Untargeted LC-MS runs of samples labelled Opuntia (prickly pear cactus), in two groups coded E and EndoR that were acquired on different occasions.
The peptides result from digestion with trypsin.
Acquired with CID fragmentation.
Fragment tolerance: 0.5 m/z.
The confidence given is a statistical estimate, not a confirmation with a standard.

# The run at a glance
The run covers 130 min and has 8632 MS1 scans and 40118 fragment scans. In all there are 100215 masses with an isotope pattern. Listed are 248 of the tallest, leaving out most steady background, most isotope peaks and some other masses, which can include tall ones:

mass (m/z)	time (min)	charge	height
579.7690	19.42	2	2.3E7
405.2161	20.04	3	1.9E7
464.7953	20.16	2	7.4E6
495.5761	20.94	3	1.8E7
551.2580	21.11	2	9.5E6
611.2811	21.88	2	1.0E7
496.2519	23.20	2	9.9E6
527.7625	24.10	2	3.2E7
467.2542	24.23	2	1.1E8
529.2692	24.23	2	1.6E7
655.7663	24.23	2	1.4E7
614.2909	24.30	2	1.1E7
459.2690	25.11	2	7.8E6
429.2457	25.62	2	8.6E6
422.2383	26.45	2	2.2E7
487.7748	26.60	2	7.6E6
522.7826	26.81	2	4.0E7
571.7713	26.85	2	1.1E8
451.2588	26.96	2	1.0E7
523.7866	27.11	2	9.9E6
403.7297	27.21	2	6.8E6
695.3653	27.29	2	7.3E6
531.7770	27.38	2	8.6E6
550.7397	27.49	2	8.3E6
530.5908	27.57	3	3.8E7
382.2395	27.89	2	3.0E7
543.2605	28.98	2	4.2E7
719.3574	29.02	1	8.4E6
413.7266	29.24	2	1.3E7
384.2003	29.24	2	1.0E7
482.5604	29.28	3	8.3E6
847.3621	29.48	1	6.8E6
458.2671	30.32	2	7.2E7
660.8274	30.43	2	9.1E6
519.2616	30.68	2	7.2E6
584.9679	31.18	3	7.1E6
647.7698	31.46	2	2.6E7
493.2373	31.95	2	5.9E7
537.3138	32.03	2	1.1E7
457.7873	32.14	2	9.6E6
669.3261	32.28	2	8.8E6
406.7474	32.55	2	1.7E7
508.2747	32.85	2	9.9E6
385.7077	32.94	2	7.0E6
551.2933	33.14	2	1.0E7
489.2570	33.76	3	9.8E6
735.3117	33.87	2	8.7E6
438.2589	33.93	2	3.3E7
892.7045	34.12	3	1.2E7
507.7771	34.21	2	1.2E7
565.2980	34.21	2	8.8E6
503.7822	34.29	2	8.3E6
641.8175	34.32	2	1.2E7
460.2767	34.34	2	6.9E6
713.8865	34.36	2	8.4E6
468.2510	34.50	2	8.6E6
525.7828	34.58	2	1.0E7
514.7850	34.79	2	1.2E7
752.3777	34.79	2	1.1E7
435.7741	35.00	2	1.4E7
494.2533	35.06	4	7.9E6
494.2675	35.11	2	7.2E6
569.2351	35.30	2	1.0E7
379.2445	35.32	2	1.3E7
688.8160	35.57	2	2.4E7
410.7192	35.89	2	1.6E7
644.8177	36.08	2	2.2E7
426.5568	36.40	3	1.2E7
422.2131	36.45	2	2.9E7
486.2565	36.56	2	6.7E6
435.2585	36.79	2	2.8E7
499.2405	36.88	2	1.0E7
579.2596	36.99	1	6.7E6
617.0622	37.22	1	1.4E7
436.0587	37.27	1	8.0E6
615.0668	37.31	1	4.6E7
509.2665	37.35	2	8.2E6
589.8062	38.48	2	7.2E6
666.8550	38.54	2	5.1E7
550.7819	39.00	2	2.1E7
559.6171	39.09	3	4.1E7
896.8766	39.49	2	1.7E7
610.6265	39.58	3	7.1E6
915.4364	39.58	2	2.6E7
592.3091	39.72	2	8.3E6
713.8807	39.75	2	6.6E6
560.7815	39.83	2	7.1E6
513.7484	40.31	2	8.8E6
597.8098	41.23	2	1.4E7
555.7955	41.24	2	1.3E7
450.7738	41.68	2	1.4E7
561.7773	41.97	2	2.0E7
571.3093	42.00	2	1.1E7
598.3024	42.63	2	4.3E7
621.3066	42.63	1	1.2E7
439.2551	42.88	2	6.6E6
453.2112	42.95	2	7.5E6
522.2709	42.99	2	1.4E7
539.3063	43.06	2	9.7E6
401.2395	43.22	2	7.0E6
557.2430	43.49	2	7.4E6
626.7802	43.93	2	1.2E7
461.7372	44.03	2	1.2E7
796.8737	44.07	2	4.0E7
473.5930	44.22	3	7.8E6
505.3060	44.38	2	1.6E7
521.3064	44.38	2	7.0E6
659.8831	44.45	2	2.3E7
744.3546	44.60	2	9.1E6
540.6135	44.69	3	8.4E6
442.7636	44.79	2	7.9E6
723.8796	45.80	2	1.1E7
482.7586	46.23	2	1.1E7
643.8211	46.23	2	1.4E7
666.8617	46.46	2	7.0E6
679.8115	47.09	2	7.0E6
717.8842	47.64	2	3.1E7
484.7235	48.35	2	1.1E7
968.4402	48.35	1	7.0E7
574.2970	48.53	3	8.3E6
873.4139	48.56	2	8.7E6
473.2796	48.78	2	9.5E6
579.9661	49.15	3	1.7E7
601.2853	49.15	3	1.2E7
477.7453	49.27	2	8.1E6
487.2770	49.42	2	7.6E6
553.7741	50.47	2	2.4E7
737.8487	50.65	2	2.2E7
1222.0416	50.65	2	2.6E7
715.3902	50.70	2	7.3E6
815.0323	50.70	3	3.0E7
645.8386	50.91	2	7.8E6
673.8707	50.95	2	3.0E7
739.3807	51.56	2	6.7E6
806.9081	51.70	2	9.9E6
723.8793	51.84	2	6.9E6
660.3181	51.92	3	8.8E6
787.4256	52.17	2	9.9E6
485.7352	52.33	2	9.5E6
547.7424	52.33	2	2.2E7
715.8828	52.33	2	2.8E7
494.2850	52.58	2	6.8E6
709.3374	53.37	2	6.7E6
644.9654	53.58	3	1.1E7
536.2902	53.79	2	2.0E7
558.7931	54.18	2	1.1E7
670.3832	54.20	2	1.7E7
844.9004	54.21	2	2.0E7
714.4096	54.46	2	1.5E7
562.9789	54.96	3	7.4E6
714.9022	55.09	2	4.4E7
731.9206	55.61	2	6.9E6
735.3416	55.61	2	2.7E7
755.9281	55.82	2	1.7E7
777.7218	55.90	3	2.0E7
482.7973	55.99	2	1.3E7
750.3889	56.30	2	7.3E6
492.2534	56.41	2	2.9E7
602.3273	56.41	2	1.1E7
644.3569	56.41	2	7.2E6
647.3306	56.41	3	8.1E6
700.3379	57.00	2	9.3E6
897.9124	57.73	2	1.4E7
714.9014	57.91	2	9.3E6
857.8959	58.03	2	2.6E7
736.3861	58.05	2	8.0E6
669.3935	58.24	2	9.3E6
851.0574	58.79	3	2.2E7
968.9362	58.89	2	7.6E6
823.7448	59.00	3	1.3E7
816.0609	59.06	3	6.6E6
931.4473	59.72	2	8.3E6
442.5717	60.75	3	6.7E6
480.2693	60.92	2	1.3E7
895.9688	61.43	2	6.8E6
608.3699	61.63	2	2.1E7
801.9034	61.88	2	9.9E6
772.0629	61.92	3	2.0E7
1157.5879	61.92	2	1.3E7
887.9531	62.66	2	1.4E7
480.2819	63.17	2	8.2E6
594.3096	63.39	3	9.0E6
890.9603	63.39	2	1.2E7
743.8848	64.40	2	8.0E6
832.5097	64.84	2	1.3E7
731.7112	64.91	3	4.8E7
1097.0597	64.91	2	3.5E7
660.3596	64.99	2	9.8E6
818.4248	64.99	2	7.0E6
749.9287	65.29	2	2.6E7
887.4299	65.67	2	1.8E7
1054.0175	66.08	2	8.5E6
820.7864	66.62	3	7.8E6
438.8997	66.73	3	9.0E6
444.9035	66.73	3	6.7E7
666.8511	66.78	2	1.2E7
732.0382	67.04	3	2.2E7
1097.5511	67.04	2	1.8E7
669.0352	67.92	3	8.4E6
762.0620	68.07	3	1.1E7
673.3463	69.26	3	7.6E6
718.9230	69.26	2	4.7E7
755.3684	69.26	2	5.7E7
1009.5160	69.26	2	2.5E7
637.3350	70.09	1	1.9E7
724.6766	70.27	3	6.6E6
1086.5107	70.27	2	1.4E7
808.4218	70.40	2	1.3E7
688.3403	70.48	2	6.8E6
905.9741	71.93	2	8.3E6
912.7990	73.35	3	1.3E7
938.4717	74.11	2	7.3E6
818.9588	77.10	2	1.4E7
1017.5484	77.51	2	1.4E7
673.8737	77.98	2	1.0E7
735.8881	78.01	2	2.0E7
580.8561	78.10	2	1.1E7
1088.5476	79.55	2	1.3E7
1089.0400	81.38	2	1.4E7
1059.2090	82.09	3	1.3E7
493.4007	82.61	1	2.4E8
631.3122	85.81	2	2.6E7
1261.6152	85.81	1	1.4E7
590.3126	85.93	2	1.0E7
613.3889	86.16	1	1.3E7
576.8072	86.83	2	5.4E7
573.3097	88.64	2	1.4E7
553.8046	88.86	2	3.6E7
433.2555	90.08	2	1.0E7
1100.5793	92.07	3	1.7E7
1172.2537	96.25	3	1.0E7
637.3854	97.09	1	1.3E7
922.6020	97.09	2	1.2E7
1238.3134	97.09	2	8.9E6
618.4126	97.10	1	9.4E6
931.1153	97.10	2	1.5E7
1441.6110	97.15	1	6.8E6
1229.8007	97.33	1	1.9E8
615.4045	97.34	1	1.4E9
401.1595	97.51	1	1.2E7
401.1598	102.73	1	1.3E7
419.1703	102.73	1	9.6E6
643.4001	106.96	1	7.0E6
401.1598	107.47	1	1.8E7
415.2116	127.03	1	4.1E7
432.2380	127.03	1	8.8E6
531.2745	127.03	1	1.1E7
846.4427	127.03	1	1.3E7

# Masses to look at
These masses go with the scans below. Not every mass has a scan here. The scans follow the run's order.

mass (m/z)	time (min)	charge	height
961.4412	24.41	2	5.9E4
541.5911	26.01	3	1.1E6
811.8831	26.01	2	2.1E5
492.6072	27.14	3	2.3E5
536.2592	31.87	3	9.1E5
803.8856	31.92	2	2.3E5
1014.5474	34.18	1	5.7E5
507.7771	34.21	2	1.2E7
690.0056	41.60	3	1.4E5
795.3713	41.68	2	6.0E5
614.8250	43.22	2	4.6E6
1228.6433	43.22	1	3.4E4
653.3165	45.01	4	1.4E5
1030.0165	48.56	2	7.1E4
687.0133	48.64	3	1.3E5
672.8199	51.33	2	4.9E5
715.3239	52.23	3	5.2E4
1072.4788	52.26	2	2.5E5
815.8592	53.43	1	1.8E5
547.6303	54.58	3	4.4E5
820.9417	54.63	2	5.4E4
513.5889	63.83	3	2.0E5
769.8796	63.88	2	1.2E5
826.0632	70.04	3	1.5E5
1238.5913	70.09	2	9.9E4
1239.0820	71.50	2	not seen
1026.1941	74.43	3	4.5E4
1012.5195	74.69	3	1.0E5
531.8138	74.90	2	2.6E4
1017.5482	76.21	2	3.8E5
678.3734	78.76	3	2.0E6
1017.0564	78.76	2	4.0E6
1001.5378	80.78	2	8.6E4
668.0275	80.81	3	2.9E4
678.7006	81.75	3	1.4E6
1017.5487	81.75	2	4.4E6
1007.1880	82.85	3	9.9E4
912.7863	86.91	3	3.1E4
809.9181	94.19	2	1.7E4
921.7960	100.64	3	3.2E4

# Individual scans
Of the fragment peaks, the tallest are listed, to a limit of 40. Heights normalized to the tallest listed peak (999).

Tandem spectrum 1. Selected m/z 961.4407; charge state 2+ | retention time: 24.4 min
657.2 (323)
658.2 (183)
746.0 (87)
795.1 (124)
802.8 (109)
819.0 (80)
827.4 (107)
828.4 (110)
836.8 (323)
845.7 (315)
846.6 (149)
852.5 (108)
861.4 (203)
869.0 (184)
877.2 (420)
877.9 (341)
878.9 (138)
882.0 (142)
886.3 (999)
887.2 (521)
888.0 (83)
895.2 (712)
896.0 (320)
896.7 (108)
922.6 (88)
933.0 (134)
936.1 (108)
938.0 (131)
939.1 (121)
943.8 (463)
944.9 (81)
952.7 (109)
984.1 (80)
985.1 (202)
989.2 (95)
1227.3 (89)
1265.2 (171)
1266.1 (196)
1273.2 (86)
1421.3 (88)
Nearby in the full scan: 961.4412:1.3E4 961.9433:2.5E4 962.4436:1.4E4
Annotated peaks: 657.2: b7 | 658.2: b7+i | 845.7: b17²⁺ | 861.4: y17²⁺ | 895.2: b18²⁺ | 938.0: y9 | 984.1: b10 | 1265.2: y12 | 1421.3: y13
Best match: TVGTAARPTESSDTNDSVN (fairly high, 90%)

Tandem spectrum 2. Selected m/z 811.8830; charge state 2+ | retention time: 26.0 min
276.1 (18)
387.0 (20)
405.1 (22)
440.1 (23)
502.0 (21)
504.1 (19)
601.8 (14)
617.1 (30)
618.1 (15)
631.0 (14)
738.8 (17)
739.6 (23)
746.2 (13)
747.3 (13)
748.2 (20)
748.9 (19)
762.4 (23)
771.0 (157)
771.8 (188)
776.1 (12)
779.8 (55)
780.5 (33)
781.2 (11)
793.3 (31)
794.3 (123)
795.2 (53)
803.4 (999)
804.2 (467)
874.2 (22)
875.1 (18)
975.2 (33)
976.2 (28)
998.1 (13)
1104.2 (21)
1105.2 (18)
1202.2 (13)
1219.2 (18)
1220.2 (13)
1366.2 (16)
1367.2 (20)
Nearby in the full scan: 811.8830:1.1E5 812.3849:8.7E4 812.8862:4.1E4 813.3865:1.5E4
Annotated peaks: 405.1: y3 | 502.0: b4-NH3 | 617.1: y5 | 618.1: y5+i | 874.2: y8 | 975.2: y9 | 1104.2: y10 | 1105.2: y10+i
Best match: QKM(+15.99)DETGAELVEEK (high, 99%)

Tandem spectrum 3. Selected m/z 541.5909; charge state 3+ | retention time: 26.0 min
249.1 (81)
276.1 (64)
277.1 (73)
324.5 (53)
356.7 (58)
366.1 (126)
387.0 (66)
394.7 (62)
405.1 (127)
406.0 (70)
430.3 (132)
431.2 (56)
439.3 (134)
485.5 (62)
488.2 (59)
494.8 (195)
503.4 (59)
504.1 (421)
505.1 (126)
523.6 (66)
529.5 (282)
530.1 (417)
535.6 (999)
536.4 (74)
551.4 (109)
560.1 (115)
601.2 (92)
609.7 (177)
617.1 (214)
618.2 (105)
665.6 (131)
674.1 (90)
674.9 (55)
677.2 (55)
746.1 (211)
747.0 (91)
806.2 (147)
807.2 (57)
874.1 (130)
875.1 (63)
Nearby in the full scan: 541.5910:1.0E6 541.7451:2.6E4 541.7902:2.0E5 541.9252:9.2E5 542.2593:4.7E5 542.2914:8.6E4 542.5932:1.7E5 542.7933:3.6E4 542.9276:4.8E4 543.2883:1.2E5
Same neutral mass as scan 2, at another charge and at about the same time. The peaks in common include that scan's y3, y5 and y8.
Annotated peaks: 276.1: y2 | 324.5: b5²⁺ | 405.1: y3 | 439.3: b8²⁺ | 488.2: y9²⁺ | 503.4: b9²⁺ | 504.1: y4 | 505.1: y4+i | 535.6: p-H2O³⁺ | 551.4: b10-H2O²⁺ | 560.1: b10²⁺ | 609.7: b11²⁺ | 617.1: y5 | 618.2: y5+i | 674.1: b12²⁺ | 746.1: y6 | 747.0: y6+i | 806.2: b7 | 807.2: b7+i | 874.1: y8 | 875.1: y8+i
Best match: QKM(+15.99)DETGAELVEEK (high, 99%)

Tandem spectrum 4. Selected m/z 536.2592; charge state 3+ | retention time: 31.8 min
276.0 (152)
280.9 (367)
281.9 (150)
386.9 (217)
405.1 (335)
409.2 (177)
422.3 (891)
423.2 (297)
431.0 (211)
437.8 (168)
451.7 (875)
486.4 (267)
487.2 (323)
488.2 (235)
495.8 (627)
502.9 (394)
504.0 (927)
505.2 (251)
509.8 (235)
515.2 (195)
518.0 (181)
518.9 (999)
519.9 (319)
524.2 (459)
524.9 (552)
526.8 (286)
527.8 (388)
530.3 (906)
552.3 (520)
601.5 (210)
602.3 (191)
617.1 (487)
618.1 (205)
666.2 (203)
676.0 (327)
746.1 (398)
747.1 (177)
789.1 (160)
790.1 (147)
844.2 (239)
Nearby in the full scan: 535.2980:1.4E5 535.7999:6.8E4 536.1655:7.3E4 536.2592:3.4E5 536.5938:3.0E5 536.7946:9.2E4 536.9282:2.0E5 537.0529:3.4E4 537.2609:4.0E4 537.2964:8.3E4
Relative to scan 3, this peptide measures about 16.00 Da lighter. Shared peaks include that scan's y2, y3, y4, y5 and y6. Shifted by that mass, divided by the ion's charge: scan 3's b8²⁺ to 431.0, b9²⁺ to 495.8, b10²⁺ to 552.3, b12²⁺ to 666.2.
Annotated peaks: 276.0: y2 | 405.1: y3 | 409.2: y7²⁺ | 431.0: b8²⁺ | 437.8: y8²⁺ | 495.8: b9²⁺ | 502.9: b4 | 504.0: y4 | 505.2: y4+i | 530.3: p-H2O³⁺ | 552.3: b10²⁺ | 617.1: y5 | 618.1: y5+i | 666.2: b12²⁺ | 676.0: y12²⁺ | 746.1: y6 | 747.1: y6+i
Best match: QKMDETGAELVEEK (high, 99%)

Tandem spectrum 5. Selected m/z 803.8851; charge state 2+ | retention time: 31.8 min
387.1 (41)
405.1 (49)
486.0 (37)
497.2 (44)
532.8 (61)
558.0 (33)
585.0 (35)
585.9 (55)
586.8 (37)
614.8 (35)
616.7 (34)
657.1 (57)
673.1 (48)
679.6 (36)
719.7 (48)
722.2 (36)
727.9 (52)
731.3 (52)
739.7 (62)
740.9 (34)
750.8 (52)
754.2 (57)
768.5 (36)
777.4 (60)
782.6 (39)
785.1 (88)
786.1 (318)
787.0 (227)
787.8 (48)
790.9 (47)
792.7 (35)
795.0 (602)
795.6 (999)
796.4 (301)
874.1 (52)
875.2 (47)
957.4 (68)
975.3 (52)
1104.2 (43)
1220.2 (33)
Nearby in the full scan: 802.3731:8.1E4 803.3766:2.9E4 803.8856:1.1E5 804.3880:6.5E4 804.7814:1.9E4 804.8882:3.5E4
Annotated peaks: 405.1: y3 | 739.7: y13²⁺ | 795.0: p-H2O²⁺ | 795.6: p-NH3²⁺ | 957.4: y9-H2O | 975.3: y9
Best match: QKMDETGAELVEEK (fairly high, 90%)

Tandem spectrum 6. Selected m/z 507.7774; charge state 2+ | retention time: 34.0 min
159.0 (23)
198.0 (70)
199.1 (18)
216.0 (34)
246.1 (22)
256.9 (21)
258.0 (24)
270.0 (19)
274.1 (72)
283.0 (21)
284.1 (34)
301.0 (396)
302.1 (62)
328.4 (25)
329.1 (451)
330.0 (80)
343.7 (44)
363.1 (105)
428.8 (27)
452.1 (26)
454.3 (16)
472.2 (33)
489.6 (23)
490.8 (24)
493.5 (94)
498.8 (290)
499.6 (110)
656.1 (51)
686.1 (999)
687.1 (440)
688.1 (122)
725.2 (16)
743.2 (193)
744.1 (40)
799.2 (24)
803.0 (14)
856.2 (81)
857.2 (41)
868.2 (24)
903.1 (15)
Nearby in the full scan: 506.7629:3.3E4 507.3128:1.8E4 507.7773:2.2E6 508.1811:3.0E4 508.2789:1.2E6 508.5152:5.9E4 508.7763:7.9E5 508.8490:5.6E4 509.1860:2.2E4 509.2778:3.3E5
Annotated peaks: 159.0: b2 | 198.0: b3-H2O | 216.0: b3 | 246.1: y2 | 301.0: a4 | 329.1: b4 | 343.7: y6²⁺ | 428.8: y8²⁺ | 472.2: y9²⁺ | 498.8: p-H2O²⁺ | 686.1: y6 | 687.1: y6+i | 799.2: y7 | 856.2: y8 | 857.2: y8+i | 868.2: b9
Best match: ASGLPEDVVK (high, 99%)

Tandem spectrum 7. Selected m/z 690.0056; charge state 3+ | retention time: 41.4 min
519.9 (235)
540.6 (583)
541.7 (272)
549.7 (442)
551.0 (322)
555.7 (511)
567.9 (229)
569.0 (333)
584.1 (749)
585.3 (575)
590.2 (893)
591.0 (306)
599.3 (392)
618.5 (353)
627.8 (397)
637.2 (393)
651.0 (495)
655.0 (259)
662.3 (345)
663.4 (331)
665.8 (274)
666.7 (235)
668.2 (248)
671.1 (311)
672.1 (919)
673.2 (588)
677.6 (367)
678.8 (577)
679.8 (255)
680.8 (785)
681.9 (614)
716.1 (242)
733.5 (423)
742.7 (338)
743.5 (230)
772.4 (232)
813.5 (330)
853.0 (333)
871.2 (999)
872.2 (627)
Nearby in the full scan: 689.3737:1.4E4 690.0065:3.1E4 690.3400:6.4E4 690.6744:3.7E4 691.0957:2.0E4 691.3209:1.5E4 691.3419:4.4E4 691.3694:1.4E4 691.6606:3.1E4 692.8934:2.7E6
Annotated peaks: 549.7: b10²⁺ | 627.8: b12²⁺
Best match: C(+57.02)DELVEHGASVGETPAAVVK (fairly high, 90%)

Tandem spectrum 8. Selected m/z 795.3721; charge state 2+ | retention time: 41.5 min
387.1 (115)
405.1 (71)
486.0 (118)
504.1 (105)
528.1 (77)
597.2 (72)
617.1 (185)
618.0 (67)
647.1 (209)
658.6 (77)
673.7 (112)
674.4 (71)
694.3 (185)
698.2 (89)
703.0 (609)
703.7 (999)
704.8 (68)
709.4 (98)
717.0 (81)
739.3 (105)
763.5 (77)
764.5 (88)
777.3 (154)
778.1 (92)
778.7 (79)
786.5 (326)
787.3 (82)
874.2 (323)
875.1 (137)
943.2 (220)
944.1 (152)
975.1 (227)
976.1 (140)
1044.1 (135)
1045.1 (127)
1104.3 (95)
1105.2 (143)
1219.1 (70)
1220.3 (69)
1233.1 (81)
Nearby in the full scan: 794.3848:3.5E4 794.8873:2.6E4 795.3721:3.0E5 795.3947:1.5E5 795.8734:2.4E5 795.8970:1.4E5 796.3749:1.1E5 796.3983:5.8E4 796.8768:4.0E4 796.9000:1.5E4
Relative to scan 4, the neutral mass is about 17.03 Da lighter. Recurring here: scan 4's y3, y4 and y5. Shifted by that mass: that scan's b4 to 486.0.
Annotated peaks: 387.1: b7²⁺ | 405.1: y3 | 486.0: b4 | 504.1: y4 | 597.2: b5-H2O | 617.1: y5 | 618.0: y5+i | 698.2: b6-H2O | 786.5: p-H2O²⁺ | 874.2: y8 | 875.1: y8+i | 1104.3: y10
Best match: (-17.03)-QKMDETGAELVEEK (high, 99%)

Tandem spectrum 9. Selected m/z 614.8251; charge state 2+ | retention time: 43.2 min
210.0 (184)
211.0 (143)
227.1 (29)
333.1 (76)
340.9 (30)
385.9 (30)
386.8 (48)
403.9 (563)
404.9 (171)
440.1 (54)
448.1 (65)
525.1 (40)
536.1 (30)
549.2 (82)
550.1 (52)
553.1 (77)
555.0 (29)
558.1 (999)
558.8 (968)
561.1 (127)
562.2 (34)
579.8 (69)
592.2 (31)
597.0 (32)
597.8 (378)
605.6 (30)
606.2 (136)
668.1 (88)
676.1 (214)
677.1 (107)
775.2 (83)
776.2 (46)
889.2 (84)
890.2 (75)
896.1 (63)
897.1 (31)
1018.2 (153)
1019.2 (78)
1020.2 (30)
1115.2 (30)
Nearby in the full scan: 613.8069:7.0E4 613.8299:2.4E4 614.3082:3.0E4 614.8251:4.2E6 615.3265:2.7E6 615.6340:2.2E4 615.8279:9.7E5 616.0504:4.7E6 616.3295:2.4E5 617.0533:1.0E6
Annotated peaks: 333.1: y3 | 448.1: y4 | 525.1: a5 | 536.1: b5-NH3 | 549.2: y10-H2O²⁺ | 553.1: b5 | 558.1: y10²⁺ | 561.1: y5 | 562.2: y5+i | 605.6: p-H2O²⁺ | 668.1: b6 | 676.1: y6 | 677.1: y6+i | 775.2: y7 | 776.2: y7+i | 889.2: y8 | 896.1: b8 | 897.1: b8+i | 1018.2: y9 | 1019.2: y9+i
Best match: LPENVDLDSVK (high, 99%)

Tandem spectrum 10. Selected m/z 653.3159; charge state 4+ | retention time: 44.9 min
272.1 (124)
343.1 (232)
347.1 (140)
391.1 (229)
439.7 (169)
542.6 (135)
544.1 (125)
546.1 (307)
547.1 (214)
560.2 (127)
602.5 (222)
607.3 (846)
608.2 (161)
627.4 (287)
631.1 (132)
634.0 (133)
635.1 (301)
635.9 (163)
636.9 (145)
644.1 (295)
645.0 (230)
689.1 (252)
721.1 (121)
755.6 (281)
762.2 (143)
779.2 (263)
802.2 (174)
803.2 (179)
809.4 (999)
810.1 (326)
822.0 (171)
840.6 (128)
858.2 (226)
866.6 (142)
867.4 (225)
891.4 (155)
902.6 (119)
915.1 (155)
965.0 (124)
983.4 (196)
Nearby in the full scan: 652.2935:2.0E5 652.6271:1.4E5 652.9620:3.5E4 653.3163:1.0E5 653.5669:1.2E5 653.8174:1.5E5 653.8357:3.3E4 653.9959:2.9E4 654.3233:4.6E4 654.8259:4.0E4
Annotated peaks: 347.1: y3 | 546.1: y5 | 627.4: y6-H2O | 635.1: y17³⁺ | 809.4: y22³⁺ | 867.4: y15²⁺ | 902.6: y16²⁺ | 983.4: b18²⁺
Best match: IAPEPAEVAEEENAKEEEVQAAEK (fairly high, 90%)

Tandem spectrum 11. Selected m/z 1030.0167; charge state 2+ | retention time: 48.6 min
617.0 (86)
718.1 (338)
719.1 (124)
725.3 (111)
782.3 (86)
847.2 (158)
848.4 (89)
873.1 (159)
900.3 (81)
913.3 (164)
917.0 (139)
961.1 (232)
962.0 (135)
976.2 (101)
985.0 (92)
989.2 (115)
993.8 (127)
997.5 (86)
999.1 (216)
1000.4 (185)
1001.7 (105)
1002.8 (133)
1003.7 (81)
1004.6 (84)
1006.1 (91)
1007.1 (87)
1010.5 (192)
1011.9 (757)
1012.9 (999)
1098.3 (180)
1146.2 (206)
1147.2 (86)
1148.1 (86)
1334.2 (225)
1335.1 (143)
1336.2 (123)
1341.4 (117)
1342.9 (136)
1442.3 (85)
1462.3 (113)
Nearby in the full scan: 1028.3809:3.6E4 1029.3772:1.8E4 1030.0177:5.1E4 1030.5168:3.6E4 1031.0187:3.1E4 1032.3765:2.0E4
Annotated peaks: 617.0: y5 | 718.1: y6 | 719.1: y6+i | 725.3: b7 | 782.3: b8 | 847.2: y7 | 913.3: b9 | 917.0: y17²⁺ | 961.1: y8 | 962.0: y8+i | 1098.3: b11 | 1146.2: y10 | 1147.2: y10+i | 1334.2: y12 | 1335.1: y12+i | 1341.4: b13 | 1462.3: y13
Best match: ILTAVVQGMNANETNNDVR (high, 99%)

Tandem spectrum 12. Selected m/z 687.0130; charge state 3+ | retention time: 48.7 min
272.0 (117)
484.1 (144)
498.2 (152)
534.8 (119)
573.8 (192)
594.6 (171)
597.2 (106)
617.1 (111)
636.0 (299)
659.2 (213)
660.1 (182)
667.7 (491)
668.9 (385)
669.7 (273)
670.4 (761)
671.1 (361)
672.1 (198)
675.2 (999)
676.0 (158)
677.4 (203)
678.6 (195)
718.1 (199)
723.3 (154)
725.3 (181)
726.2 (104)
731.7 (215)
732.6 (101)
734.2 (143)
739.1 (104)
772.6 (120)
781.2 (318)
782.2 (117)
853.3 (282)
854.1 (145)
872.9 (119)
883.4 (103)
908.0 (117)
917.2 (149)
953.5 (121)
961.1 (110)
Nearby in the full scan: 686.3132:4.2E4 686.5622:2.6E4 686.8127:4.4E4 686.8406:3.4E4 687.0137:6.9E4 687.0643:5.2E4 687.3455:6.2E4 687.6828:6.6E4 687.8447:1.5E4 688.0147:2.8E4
The same neutral mass as scan 11, in a different charge state and at about the same time. Recurring here: scan 11's b7, y5, y6, y8 and y17²⁺.
Annotated peaks: 498.2: b5 | 573.8: y10²⁺ | 597.2: b6 | 617.1: y5 | 667.7: y12²⁺ | 718.1: y6 | 725.3: b7 | 726.2: b7+i | 731.7: y13²⁺ | 781.2: y14²⁺ | 917.2: y17²⁺ | 961.1: y8
Best match: ILTAVVQGMNANETNNDVR (high, 99%)

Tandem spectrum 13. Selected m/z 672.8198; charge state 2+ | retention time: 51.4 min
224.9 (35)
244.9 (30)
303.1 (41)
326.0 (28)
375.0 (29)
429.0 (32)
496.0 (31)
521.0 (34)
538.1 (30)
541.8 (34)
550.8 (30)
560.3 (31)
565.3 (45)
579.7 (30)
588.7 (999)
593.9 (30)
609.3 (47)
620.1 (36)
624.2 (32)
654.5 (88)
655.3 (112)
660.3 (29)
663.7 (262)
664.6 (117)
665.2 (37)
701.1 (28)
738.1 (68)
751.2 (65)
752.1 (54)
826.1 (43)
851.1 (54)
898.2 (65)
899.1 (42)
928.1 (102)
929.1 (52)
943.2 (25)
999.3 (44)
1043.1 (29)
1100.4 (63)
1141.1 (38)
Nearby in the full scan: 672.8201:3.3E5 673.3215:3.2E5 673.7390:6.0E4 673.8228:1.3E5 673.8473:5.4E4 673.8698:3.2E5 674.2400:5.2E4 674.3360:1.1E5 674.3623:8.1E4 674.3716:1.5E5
Annotated peaks: 244.9: b2 | 303.1: y3 | 429.0: b4-H2O | 550.8: y10²⁺ | 565.3: y5 | 593.9: b5 | 663.7: p-H2O²⁺ | 751.2: y7 | 898.2: y8 | 899.1: y8+i | 943.2: b8 | 999.3: y9 | 1100.4: y10
Best match: DETTFDAYVVGK (high, 99%)

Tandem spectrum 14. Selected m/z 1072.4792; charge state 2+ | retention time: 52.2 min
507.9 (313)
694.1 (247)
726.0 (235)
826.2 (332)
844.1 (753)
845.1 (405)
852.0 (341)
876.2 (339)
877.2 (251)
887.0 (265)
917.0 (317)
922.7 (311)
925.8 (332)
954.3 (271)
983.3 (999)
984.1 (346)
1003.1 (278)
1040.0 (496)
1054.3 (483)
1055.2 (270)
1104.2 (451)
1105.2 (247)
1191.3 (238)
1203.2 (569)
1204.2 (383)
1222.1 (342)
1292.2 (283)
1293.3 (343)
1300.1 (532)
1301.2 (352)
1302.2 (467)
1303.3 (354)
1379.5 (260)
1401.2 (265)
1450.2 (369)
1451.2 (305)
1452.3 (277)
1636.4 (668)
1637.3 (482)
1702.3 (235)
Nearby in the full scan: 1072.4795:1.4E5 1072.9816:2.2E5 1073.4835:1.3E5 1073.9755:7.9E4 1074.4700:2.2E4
Annotated peaks: 507.9: y4 | 694.1: y6 | 726.0: b13²⁺ | 826.2: b7-H2O | 844.1: b7 | 845.1: b7+i | 852.0: y8 | 876.2: b16²⁺ | 887.0: y16²⁺ | 922.7: y17²⁺ | 925.8: b17²⁺ | 983.3: b18²⁺ | 1040.0: y10 | 1104.2: b9 | 1105.2: b9+i | 1191.3: b10 | 1203.2: y11 | 1204.2: y11+i | 1292.2: b11 | 1300.1: y12 | 1301.2: y12+i | 1379.5: b12 | 1450.2: b13 | 1451.2: b13+i | 1636.4: b15 | 1637.3: b15+i
Best match: WLATDKEPYSTSASVDVDC(+57.02) (high, 99%)

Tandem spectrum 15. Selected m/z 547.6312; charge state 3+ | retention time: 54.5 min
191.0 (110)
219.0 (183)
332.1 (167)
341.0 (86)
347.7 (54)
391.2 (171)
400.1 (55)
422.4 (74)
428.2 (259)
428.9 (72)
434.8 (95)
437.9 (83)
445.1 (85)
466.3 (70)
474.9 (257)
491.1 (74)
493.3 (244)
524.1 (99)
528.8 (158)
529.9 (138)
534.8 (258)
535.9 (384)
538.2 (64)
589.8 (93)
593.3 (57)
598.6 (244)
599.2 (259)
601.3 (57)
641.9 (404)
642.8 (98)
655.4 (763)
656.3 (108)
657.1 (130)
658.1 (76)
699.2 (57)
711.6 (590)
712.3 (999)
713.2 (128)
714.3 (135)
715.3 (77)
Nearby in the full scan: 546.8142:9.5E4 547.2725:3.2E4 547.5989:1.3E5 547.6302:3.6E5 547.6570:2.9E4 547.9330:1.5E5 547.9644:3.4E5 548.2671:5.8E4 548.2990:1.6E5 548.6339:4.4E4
Annotated peaks: 191.0: a2 | 219.0: b2 | 332.1: b3 | 347.7: y6²⁺ | 391.2: y7²⁺ | 434.8: y8²⁺ | 491.1: y9²⁺ | 524.1: y14³⁺ | 534.8: y10²⁺ | 599.2: y11²⁺ | 655.4: y12²⁺ | 712.3: y13²⁺
Best match: AFLLQSLSSPVHDAR (high, 99%)

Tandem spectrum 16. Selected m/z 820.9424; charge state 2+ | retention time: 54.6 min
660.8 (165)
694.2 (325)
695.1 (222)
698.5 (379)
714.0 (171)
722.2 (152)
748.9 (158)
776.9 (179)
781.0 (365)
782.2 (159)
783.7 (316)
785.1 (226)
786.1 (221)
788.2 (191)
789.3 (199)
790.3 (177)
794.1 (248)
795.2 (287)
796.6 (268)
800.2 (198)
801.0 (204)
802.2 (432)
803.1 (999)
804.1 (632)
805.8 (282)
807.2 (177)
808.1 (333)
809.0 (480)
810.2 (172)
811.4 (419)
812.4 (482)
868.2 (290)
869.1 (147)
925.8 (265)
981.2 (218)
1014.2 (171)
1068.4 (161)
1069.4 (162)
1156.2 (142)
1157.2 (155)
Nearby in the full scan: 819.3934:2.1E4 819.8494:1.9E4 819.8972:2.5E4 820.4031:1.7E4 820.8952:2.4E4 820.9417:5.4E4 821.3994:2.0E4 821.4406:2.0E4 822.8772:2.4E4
Annotated peaks: 694.2: y6 | 781.0: y7 | 811.4: p-H2O²⁺ | 868.2: y8 | 869.1: y8+i | 981.2: y9 | 1068.4: y10
Best match: AFLLQSLSSPVHDAR (high, 99%)

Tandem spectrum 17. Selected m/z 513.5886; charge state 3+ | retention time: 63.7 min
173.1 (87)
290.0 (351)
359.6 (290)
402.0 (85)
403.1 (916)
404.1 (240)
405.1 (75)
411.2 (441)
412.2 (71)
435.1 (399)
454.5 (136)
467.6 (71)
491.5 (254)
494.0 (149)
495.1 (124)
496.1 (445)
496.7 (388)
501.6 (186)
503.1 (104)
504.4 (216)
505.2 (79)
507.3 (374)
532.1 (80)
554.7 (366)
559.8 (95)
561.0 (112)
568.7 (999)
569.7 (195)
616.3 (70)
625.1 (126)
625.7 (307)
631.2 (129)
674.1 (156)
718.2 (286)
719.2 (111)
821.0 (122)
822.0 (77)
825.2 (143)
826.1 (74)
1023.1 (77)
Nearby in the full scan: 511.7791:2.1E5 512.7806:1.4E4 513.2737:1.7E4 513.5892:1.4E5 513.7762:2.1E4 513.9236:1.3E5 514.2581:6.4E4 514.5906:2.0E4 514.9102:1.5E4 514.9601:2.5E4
Annotated peaks: 290.0: y2 | 359.6: y6²⁺ or b6²⁺ | 402.0: b7-H2O²⁺ or y7-H2O²⁺ | 403.1: y3 | 404.1: y3+i | 411.2: y7²⁺ or b7²⁺ | 454.5: b8²⁺ | 467.6: y8²⁺ | 503.1: b9-H2O²⁺ | 507.3: p-H2O³⁺ | 532.1: y9²⁺ | 559.8: b10-H2O²⁺ | 568.7: b10²⁺ | 616.3: b11-H2O²⁺ | 625.7: b11²⁺ | 631.2: y5 | 674.1: b12-NH3²⁺ or b12-H2O²⁺ | 718.2: y6 or b6 | 1023.1: b9
Best match: AKFEELCSDLLDR (high, 99%)

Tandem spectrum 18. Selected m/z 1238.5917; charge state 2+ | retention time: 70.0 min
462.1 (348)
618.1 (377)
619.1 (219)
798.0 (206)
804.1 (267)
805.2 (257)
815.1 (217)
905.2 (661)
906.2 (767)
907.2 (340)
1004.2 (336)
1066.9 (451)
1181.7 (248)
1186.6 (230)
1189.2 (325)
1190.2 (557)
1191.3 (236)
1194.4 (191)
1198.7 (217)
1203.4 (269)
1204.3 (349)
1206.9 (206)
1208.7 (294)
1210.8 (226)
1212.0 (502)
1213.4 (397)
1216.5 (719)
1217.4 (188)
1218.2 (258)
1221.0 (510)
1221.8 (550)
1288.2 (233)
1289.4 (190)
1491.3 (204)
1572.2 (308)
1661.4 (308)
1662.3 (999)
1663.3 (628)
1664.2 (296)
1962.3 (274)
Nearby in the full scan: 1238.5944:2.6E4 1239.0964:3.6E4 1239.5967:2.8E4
Annotated peaks: 462.1: y4 | 618.1: y6 | 798.0: b9-NH3 | 804.1: y7 | 815.1: b9 | 905.2: y8 | 1004.2: y9 | 1066.9: y21²⁺ | 1181.7: y23²⁺ | 1189.2: y11 | 1661.4: y16
Best match: GGDDGISNVGNSDVNAVTWGVFPAK (fairly high, 90%)

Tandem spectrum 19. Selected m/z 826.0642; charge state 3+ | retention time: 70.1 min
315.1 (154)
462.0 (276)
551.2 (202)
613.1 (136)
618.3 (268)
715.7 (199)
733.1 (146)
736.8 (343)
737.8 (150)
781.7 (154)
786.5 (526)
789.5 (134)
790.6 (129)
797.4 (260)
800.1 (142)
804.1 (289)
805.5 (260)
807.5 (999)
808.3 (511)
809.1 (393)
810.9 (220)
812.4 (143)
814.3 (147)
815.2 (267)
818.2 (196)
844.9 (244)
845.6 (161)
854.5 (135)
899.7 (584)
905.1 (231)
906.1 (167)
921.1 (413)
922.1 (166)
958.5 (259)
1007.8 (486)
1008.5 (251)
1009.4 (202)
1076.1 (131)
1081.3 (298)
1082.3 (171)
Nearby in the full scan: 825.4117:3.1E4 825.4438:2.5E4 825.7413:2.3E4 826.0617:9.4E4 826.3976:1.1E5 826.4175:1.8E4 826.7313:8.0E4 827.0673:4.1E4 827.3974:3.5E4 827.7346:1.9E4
The same neutral mass as scan 18, at another charge and at about the same time. Shared peaks include scan 18's b9, y4, y6, y7 and y8.
Annotated peaks: 315.1: y3 | 462.0: y4 | 618.3: y6 | 736.8: b16²⁺ | 786.5: b17²⁺ | 804.1: y7 | 815.2: b9 | 905.1: y8 | 906.1: y8+i | 958.5: b20²⁺ | 1007.8: b21²⁺ | 1081.3: b22²⁺
Best match: GGDDGISNVGNSDVNAVTWGVFPAK (fairly high, 90%)

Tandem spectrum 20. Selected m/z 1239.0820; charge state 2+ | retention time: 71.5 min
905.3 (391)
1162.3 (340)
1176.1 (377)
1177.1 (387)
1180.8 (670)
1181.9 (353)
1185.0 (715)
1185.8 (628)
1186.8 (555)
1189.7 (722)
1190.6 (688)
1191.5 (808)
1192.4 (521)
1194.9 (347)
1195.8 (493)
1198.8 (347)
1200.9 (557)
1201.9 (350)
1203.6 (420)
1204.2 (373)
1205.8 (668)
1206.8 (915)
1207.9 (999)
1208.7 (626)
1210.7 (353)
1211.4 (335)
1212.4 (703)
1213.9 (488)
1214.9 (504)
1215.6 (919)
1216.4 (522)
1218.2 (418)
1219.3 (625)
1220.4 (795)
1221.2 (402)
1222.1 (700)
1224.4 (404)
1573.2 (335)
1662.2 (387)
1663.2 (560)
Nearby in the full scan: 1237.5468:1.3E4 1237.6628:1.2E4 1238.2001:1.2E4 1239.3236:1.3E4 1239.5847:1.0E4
Annotated peaks: no assignments
Best match: none found

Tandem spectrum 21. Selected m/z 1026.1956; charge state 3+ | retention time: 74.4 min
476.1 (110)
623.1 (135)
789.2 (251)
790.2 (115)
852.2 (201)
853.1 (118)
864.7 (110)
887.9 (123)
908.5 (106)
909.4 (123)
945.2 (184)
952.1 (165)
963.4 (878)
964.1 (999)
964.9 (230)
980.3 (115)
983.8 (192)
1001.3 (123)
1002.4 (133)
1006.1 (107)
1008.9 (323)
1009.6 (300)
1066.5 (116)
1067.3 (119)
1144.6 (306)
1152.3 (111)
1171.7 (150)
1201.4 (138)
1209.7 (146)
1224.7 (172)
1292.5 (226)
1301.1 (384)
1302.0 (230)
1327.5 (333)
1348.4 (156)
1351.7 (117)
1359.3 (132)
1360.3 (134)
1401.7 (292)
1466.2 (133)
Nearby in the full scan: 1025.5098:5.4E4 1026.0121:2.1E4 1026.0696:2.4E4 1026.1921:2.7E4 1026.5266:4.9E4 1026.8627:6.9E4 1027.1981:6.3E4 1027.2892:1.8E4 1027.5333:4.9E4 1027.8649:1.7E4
Annotated peaks: 476.1: y4 | 789.2: y7 | 790.2: y7+i | 864.7: b16²⁺ | 945.2: y9 | 1008.9: b18²⁺ | 1066.5: b19²⁺ | 1144.6: b21²⁺ | 1201.4: b22²⁺ | 1301.1: b24²⁺ | 1348.4: y12 | 1351.7: b25²⁺ | 1401.7: y26²⁺ or b26²⁺
Best match: KFILPENANMEAISAVC(+57.02)QDGVLTVTVEK (fairly high, 90%)

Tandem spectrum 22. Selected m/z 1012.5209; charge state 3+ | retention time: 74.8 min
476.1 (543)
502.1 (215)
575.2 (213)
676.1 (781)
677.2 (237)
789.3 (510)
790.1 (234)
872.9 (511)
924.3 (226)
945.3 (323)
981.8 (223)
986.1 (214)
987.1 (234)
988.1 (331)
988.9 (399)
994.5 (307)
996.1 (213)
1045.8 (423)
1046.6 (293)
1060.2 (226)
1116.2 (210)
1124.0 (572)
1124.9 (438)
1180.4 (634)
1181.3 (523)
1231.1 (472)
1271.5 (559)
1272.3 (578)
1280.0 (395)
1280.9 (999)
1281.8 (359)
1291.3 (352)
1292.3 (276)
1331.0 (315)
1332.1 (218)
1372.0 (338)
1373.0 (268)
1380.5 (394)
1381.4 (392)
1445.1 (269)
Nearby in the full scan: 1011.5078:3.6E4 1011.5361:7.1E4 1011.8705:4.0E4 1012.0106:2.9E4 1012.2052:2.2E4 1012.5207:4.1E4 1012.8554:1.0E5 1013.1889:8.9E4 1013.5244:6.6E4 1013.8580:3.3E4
Compared with scan 21, the neutral mass is about 41.02 Da lighter. The peaks in common include scan 21's y4, y7 and y9. Shifted by that mass, divided by the ion's charge: that scan's b18²⁺ to 988.1, b19²⁺ to 1045.8, b21²⁺ to 1124.0, b24²⁺ to 1280.9, b25²⁺ to 1331.0.
Annotated peaks: 476.1: y4 | 502.1: b4 | 575.2: y5 | 676.1: y6 | 677.2: y6+i | 789.3: y7 | 790.1: y7+i | 872.9: b16²⁺ | 924.3: b17²⁺ | 945.3: y9 | 988.1: b18²⁺ | 1045.8: b19²⁺ | 1060.2: y10 | 1124.0: b21²⁺ | 1180.4: b22²⁺ | 1231.1: b23²⁺ | 1271.5: b24-H2O²⁺ | 1280.9: b24²⁺ | 1291.3: y12 | 1292.3: y12+i | 1331.0: b25²⁺ | 1380.5: y26²⁺ or b26²⁺ | 1445.1: b27²⁺ or y27-H2O²⁺
Best match: KFILPENANM(+15.99)EAISAVCQDGVLTVTVEK (fairly high, 90%)

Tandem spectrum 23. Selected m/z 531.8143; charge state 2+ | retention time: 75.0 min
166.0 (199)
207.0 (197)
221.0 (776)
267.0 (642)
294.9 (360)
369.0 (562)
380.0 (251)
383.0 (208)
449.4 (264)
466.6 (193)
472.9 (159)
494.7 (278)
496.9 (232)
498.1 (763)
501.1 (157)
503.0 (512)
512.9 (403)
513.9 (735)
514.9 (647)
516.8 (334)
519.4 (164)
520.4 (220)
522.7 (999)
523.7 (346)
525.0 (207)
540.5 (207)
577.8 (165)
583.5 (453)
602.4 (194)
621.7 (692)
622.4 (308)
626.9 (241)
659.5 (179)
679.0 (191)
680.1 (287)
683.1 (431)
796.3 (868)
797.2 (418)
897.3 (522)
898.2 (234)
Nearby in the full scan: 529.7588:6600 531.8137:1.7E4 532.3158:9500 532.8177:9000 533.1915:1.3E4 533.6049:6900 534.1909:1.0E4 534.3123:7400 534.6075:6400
Annotated peaks: 166.0: y1 | 267.0: y2 | 380.0: y3 | 383.0: b4 | 522.7: p-H2O²⁺ | 680.1: y6 | 683.1: b7 | 796.3: b8 | 797.2: b8+i | 897.3: b9 | 898.2: b9+i
Best match: LVAVSNVITF (low, 55%)

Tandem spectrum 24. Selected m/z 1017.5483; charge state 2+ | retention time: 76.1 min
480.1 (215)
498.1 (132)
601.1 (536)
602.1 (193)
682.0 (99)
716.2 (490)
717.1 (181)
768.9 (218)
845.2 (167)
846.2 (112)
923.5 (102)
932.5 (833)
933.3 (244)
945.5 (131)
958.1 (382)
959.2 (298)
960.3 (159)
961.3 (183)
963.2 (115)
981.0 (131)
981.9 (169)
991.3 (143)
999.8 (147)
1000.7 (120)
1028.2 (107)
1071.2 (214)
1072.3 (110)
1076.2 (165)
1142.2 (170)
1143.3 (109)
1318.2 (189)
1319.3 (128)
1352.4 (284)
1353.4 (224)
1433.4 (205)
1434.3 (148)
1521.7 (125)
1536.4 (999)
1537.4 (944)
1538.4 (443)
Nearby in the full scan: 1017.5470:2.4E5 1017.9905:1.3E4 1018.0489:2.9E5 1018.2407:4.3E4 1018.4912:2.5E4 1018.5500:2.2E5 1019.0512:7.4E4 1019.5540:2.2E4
Annotated peaks: 480.1: b5-H2O | 498.1: b5 | 682.0: b7 | 716.2: y7 | 717.1: y7+i | 768.9: y15²⁺ | 845.2: y8 | 846.2: y8+i | 932.5: y18²⁺ | 958.1: y9 | 959.2: y9+i | 963.2: b10 | 1071.2: y10 | 1072.3: y10+i | 1076.2: b11 | 1142.2: y11 | 1143.3: y11+i | 1318.2: b13 | 1319.3: b13+i | 1352.4: y13 | 1353.4: y13+i | 1536.4: y15 | 1537.4: y15+i
Best match: IGPTEPSPLAILENAN(+0.98)GLAR (low, 60%); alternatively IGPTEPSPLAILEN(+0.98)ANGLAR (low, 40%)

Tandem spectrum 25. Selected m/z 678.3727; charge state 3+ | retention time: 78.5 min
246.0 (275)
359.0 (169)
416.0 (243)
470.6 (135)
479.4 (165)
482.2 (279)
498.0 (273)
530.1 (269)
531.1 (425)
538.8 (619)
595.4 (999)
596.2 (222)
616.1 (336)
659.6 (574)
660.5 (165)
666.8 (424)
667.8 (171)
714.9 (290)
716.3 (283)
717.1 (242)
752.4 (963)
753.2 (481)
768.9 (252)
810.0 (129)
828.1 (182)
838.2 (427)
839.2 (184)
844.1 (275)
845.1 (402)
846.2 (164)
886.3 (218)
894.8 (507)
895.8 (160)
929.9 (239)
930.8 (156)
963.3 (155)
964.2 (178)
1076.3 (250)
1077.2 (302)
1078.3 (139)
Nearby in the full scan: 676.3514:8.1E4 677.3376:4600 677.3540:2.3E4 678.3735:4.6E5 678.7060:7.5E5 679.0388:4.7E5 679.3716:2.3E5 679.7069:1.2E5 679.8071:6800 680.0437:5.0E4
Annotated peaks: 246.0: y2 | 359.0: y3 | 416.0: y4 | 482.2: b10²⁺ | 498.0: b5 | 530.1: y5 | 538.8: b11²⁺ | 595.4: b12²⁺ | 659.6: b13²⁺ | 714.9: y7 | 752.4: b15²⁺ | 838.2: b17²⁺ | 844.1: y8 | 894.8: b18²⁺ | 929.9: b19²⁺ | 963.3: b10 | 1076.3: b11
Best match: IGPTEPSPLAILENANGLAR (high, 99%)

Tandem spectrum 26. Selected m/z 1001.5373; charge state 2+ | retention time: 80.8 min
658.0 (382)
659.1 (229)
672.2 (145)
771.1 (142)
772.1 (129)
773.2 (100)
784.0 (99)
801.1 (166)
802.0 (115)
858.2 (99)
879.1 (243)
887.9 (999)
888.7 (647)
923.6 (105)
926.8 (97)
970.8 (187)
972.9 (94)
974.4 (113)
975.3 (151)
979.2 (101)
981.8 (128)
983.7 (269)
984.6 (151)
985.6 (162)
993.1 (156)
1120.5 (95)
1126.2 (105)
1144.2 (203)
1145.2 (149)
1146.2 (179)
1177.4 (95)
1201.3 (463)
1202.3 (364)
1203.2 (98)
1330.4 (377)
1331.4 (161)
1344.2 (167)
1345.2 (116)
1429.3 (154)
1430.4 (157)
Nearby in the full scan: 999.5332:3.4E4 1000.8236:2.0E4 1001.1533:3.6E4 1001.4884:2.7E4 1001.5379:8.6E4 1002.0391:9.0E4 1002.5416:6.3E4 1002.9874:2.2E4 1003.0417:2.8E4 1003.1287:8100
Annotated peaks: 658.0: y6 | 672.2: b6 | 771.1: y7 | 784.0: b7-NH3 | 801.1: b7 | 858.2: b8 | 887.9: y16²⁺ | 1144.2: y10 | 1145.2: y10+i | 1201.3: y11 | 1202.3: y11+i | 1330.4: y12 | 1331.4: y12+i | 1344.2: b12 | 1345.2: b12+i | 1429.3: y13 | 1430.4: y13+i
Best match: LNPTFVEGPFELPLSSVR (fairly high, 90%)

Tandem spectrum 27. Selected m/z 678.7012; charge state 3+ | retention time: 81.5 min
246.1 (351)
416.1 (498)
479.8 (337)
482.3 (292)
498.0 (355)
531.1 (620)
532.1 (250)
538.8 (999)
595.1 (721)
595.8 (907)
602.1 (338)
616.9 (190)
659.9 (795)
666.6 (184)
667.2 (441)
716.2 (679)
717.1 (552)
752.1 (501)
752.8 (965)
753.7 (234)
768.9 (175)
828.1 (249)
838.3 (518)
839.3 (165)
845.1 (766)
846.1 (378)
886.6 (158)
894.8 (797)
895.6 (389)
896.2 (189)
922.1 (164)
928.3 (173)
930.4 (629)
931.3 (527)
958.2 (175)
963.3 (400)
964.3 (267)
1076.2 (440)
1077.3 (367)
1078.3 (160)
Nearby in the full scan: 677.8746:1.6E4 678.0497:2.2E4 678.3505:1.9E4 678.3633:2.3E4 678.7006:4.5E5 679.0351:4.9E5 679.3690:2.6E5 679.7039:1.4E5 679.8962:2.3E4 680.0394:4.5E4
Against scan 25, the neutral mass is about 0.99 Da heavier. Shared peaks include scan 25's b11²⁺, b13²⁺, b15²⁺, b17²⁺, b18²⁺, b19²⁺, y2 and y4.
Annotated peaks: 246.1: y2 | 416.1: y4 | 479.8: y9²⁺ | 482.3: b10²⁺ | 498.0: b5 | 531.1: y5 | 532.1: y5+i | 538.8: b11²⁺ | 595.1: b6 or b12²⁺ | 602.1: y6 | 659.9: b13²⁺ | 716.2: y7 | 752.8: b15²⁺ | 768.9: y15²⁺ | 828.1: y8-NH3 | 838.3: b17²⁺ | 845.1: y8 | 846.1: y8+i | 894.8: b18²⁺ | 930.4: b19²⁺ | 958.2: y9 | 963.3: b10 | 964.3: b10+i
Best match: IGPTEPSPLAILENAN(+0.98)GLAR (fairly high, 95%)

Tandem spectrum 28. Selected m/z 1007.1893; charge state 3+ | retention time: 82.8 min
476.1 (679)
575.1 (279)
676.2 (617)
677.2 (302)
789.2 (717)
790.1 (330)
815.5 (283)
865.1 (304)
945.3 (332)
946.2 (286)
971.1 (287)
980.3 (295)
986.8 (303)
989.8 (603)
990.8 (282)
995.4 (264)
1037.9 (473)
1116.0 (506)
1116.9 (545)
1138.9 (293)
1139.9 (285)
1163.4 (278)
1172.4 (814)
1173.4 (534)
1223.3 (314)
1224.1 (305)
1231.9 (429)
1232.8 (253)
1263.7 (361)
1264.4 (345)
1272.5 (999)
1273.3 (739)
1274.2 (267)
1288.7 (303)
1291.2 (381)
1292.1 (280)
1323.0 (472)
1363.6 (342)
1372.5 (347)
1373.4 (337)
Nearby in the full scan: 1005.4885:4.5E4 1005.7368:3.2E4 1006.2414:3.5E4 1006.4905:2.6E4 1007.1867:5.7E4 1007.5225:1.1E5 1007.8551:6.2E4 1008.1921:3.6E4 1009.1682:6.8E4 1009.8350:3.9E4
Compared with scan 21, the neutral mass is about 57.02 Da lighter. Recurring here: that scan's b16²⁺, y4, y7 and y9. Shifted by that mass, divided by the ion's charge: scan 21's b18²⁺ to 980.3, b19²⁺ to 1037.9, b21²⁺ to 1116.0, b22²⁺ to 1172.4, b24²⁺ to 1272.5.
Annotated peaks: 476.1: y4 | 575.1: y5 | 676.2: y6 | 677.2: y6+i | 789.2: y7 | 790.1: y7+i | 815.5: b15²⁺ | 865.1: b16²⁺ | 945.3: y9 | 980.3: b18²⁺ | 1037.9: b19²⁺ | 1116.0: b21²⁺ | 1163.4: b22-H2O²⁺ | 1172.4: b22²⁺ | 1223.3: b23²⁺ | 1272.5: b24²⁺ | 1323.0: b25²⁺ | 1363.6: b26-H2O²⁺ or y26-H2O²⁺ | 1372.5: y26²⁺ or b26²⁺
Best match: KFILPENANMEAISAVCQDGVLTVTVEK (fairly high, 90%)

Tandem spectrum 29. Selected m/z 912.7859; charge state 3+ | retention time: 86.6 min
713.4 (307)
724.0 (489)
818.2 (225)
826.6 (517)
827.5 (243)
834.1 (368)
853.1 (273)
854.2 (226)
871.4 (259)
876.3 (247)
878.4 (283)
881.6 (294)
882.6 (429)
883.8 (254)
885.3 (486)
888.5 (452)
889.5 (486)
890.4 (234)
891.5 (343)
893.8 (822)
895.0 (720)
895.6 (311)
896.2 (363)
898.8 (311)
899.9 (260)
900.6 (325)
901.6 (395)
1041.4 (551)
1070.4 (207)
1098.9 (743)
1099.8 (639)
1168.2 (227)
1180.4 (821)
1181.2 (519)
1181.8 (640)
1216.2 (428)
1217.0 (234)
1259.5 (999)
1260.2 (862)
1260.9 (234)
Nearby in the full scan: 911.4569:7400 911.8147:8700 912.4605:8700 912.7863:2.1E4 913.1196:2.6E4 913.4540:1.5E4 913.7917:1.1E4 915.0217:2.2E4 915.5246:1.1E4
Annotated peaks: 724.0: y6 | 818.2: y14²⁺ | 853.1: y7 | 1070.4: y18²⁺ | 1098.9: y19²⁺ | 1180.4: y10 | 1216.2: y21²⁺ | 1259.5: y22²⁺
Best match: AM(+15.99)SAYGYEIVQTLIVDIEPDEHVK (fairly high, 90%)

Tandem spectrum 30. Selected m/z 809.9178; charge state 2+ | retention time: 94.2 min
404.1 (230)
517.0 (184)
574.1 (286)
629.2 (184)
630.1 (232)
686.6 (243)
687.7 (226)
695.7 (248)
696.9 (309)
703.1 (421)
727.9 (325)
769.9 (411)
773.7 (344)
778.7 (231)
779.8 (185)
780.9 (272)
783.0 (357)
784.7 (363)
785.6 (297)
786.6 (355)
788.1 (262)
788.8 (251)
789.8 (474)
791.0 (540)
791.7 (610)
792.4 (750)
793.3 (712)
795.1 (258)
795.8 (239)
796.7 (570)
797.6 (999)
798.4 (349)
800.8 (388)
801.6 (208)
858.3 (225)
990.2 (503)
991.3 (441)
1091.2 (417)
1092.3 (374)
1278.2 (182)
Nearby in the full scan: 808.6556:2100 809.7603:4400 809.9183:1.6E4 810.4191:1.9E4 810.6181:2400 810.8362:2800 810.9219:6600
Annotated peaks: 404.1: y3 | 517.0: y4 | 574.1: y5 | 629.2: b5 | 630.1: y10-H2O²⁺ | 686.6: y11-H2O²⁺ | 695.7: y11²⁺ | 703.1: y6 | 800.8: p-H2O²⁺ | 990.2: y8 | 1091.2: y9
Best match: LDIWTWTEGLWAK (high, 99%)

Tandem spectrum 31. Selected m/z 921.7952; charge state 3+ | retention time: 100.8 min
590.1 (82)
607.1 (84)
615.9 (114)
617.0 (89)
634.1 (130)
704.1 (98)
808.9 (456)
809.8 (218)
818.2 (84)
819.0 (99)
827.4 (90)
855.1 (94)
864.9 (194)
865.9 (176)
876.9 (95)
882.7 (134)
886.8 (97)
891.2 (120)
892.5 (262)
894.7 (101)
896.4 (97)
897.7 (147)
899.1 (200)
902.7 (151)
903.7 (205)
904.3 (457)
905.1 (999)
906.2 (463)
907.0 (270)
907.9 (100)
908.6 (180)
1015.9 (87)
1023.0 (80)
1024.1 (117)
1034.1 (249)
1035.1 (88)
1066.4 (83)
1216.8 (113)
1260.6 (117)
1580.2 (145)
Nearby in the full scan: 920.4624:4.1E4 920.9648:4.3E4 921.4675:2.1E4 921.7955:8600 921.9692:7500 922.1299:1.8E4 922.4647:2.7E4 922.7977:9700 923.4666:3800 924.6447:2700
Annotated peaks: 590.1: y5 | 634.1: b6 | 704.1: b7-NH3 | 808.9: b15²⁺ | 818.2: b8 | 905.1: y8 | 906.2: y8+i | 1034.1: y9 | 1035.1: y9+i | 1260.6: b23²⁺
Best match: NFGTTISPWIVTLDALEPFAC(+57.02)DAPK (fairly high, 90%)

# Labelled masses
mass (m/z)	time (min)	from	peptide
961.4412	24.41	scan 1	TVGTAARPTESSDTNDSVN
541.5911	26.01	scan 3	QKM(+15.99)DETGAELVEEK
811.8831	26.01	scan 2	QKM(+15.99)DETGAELVEEK
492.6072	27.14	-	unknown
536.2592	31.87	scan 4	QKMDETGAELVEEK
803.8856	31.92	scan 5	QKMDETGAELVEEK
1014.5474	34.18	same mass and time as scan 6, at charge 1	ASGLPEDVVK
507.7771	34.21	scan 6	ASGLPEDVVK
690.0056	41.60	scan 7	C(+57.02)DELVEHGASVGETPAAVVK
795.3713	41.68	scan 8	(-17.03)-QKMDETGAELVEEK
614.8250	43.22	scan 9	LPENVDLDSVK
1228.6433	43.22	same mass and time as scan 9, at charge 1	LPENVDLDSVK
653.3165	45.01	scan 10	IAPEPAEVAEEENAKEEEVQAAEK
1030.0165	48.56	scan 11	ILTAVVQGMNANETNNDVR
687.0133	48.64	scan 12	ILTAVVQGMNANETNNDVR
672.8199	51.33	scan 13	DETTFDAYVVGK
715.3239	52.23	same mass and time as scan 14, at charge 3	WLATDKEPYSTSASVDVDC(+57.02)
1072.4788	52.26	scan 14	WLATDKEPYSTSASVDVDC(+57.02)
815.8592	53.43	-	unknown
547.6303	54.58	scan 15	AFLLQSLSSPVHDAR
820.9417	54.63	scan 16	AFLLQSLSSPVHDAR
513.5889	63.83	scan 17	AKFEELCSDLLDR
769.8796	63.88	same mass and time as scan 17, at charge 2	AKFEELCSDLLDR
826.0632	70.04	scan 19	GGDDGISNVGNSDVNAVTWGVFPAK
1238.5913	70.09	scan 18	GGDDGISNVGNSDVNAVTWGVFPAK
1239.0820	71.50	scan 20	unknown
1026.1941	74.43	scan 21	KFILPENANMEAISAVC(+57.02)QDGVLTVTVEK
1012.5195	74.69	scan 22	KFILPENANM(+15.99)EAISAVCQDGVLTVTVEK
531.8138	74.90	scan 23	LVAVSNVITF (uncertain)
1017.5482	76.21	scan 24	IGPTEPSPLAILENAN(+0.98)GLAR (site uncertain)
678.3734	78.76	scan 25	IGPTEPSPLAILENANGLAR
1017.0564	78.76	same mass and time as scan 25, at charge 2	IGPTEPSPLAILENANGLAR
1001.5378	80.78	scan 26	LNPTFVEGPFELPLSSVR
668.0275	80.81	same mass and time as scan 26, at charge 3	LNPTFVEGPFELPLSSVR
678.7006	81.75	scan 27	IGPTEPSPLAILENAN(+0.98)GLAR
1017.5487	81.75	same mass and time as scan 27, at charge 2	IGPTEPSPLAILENAN(+0.98)GLAR
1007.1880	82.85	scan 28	KFILPENANMEAISAVCQDGVLTVTVEK
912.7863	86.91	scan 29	AM(+15.99)SAYGYEIVQTLIVDIEPDEHVK
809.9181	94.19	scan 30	LDIWTWTEGLWAK
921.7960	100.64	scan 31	NFGTTISPWIVTLDALEPFAC(+57.02)DAPK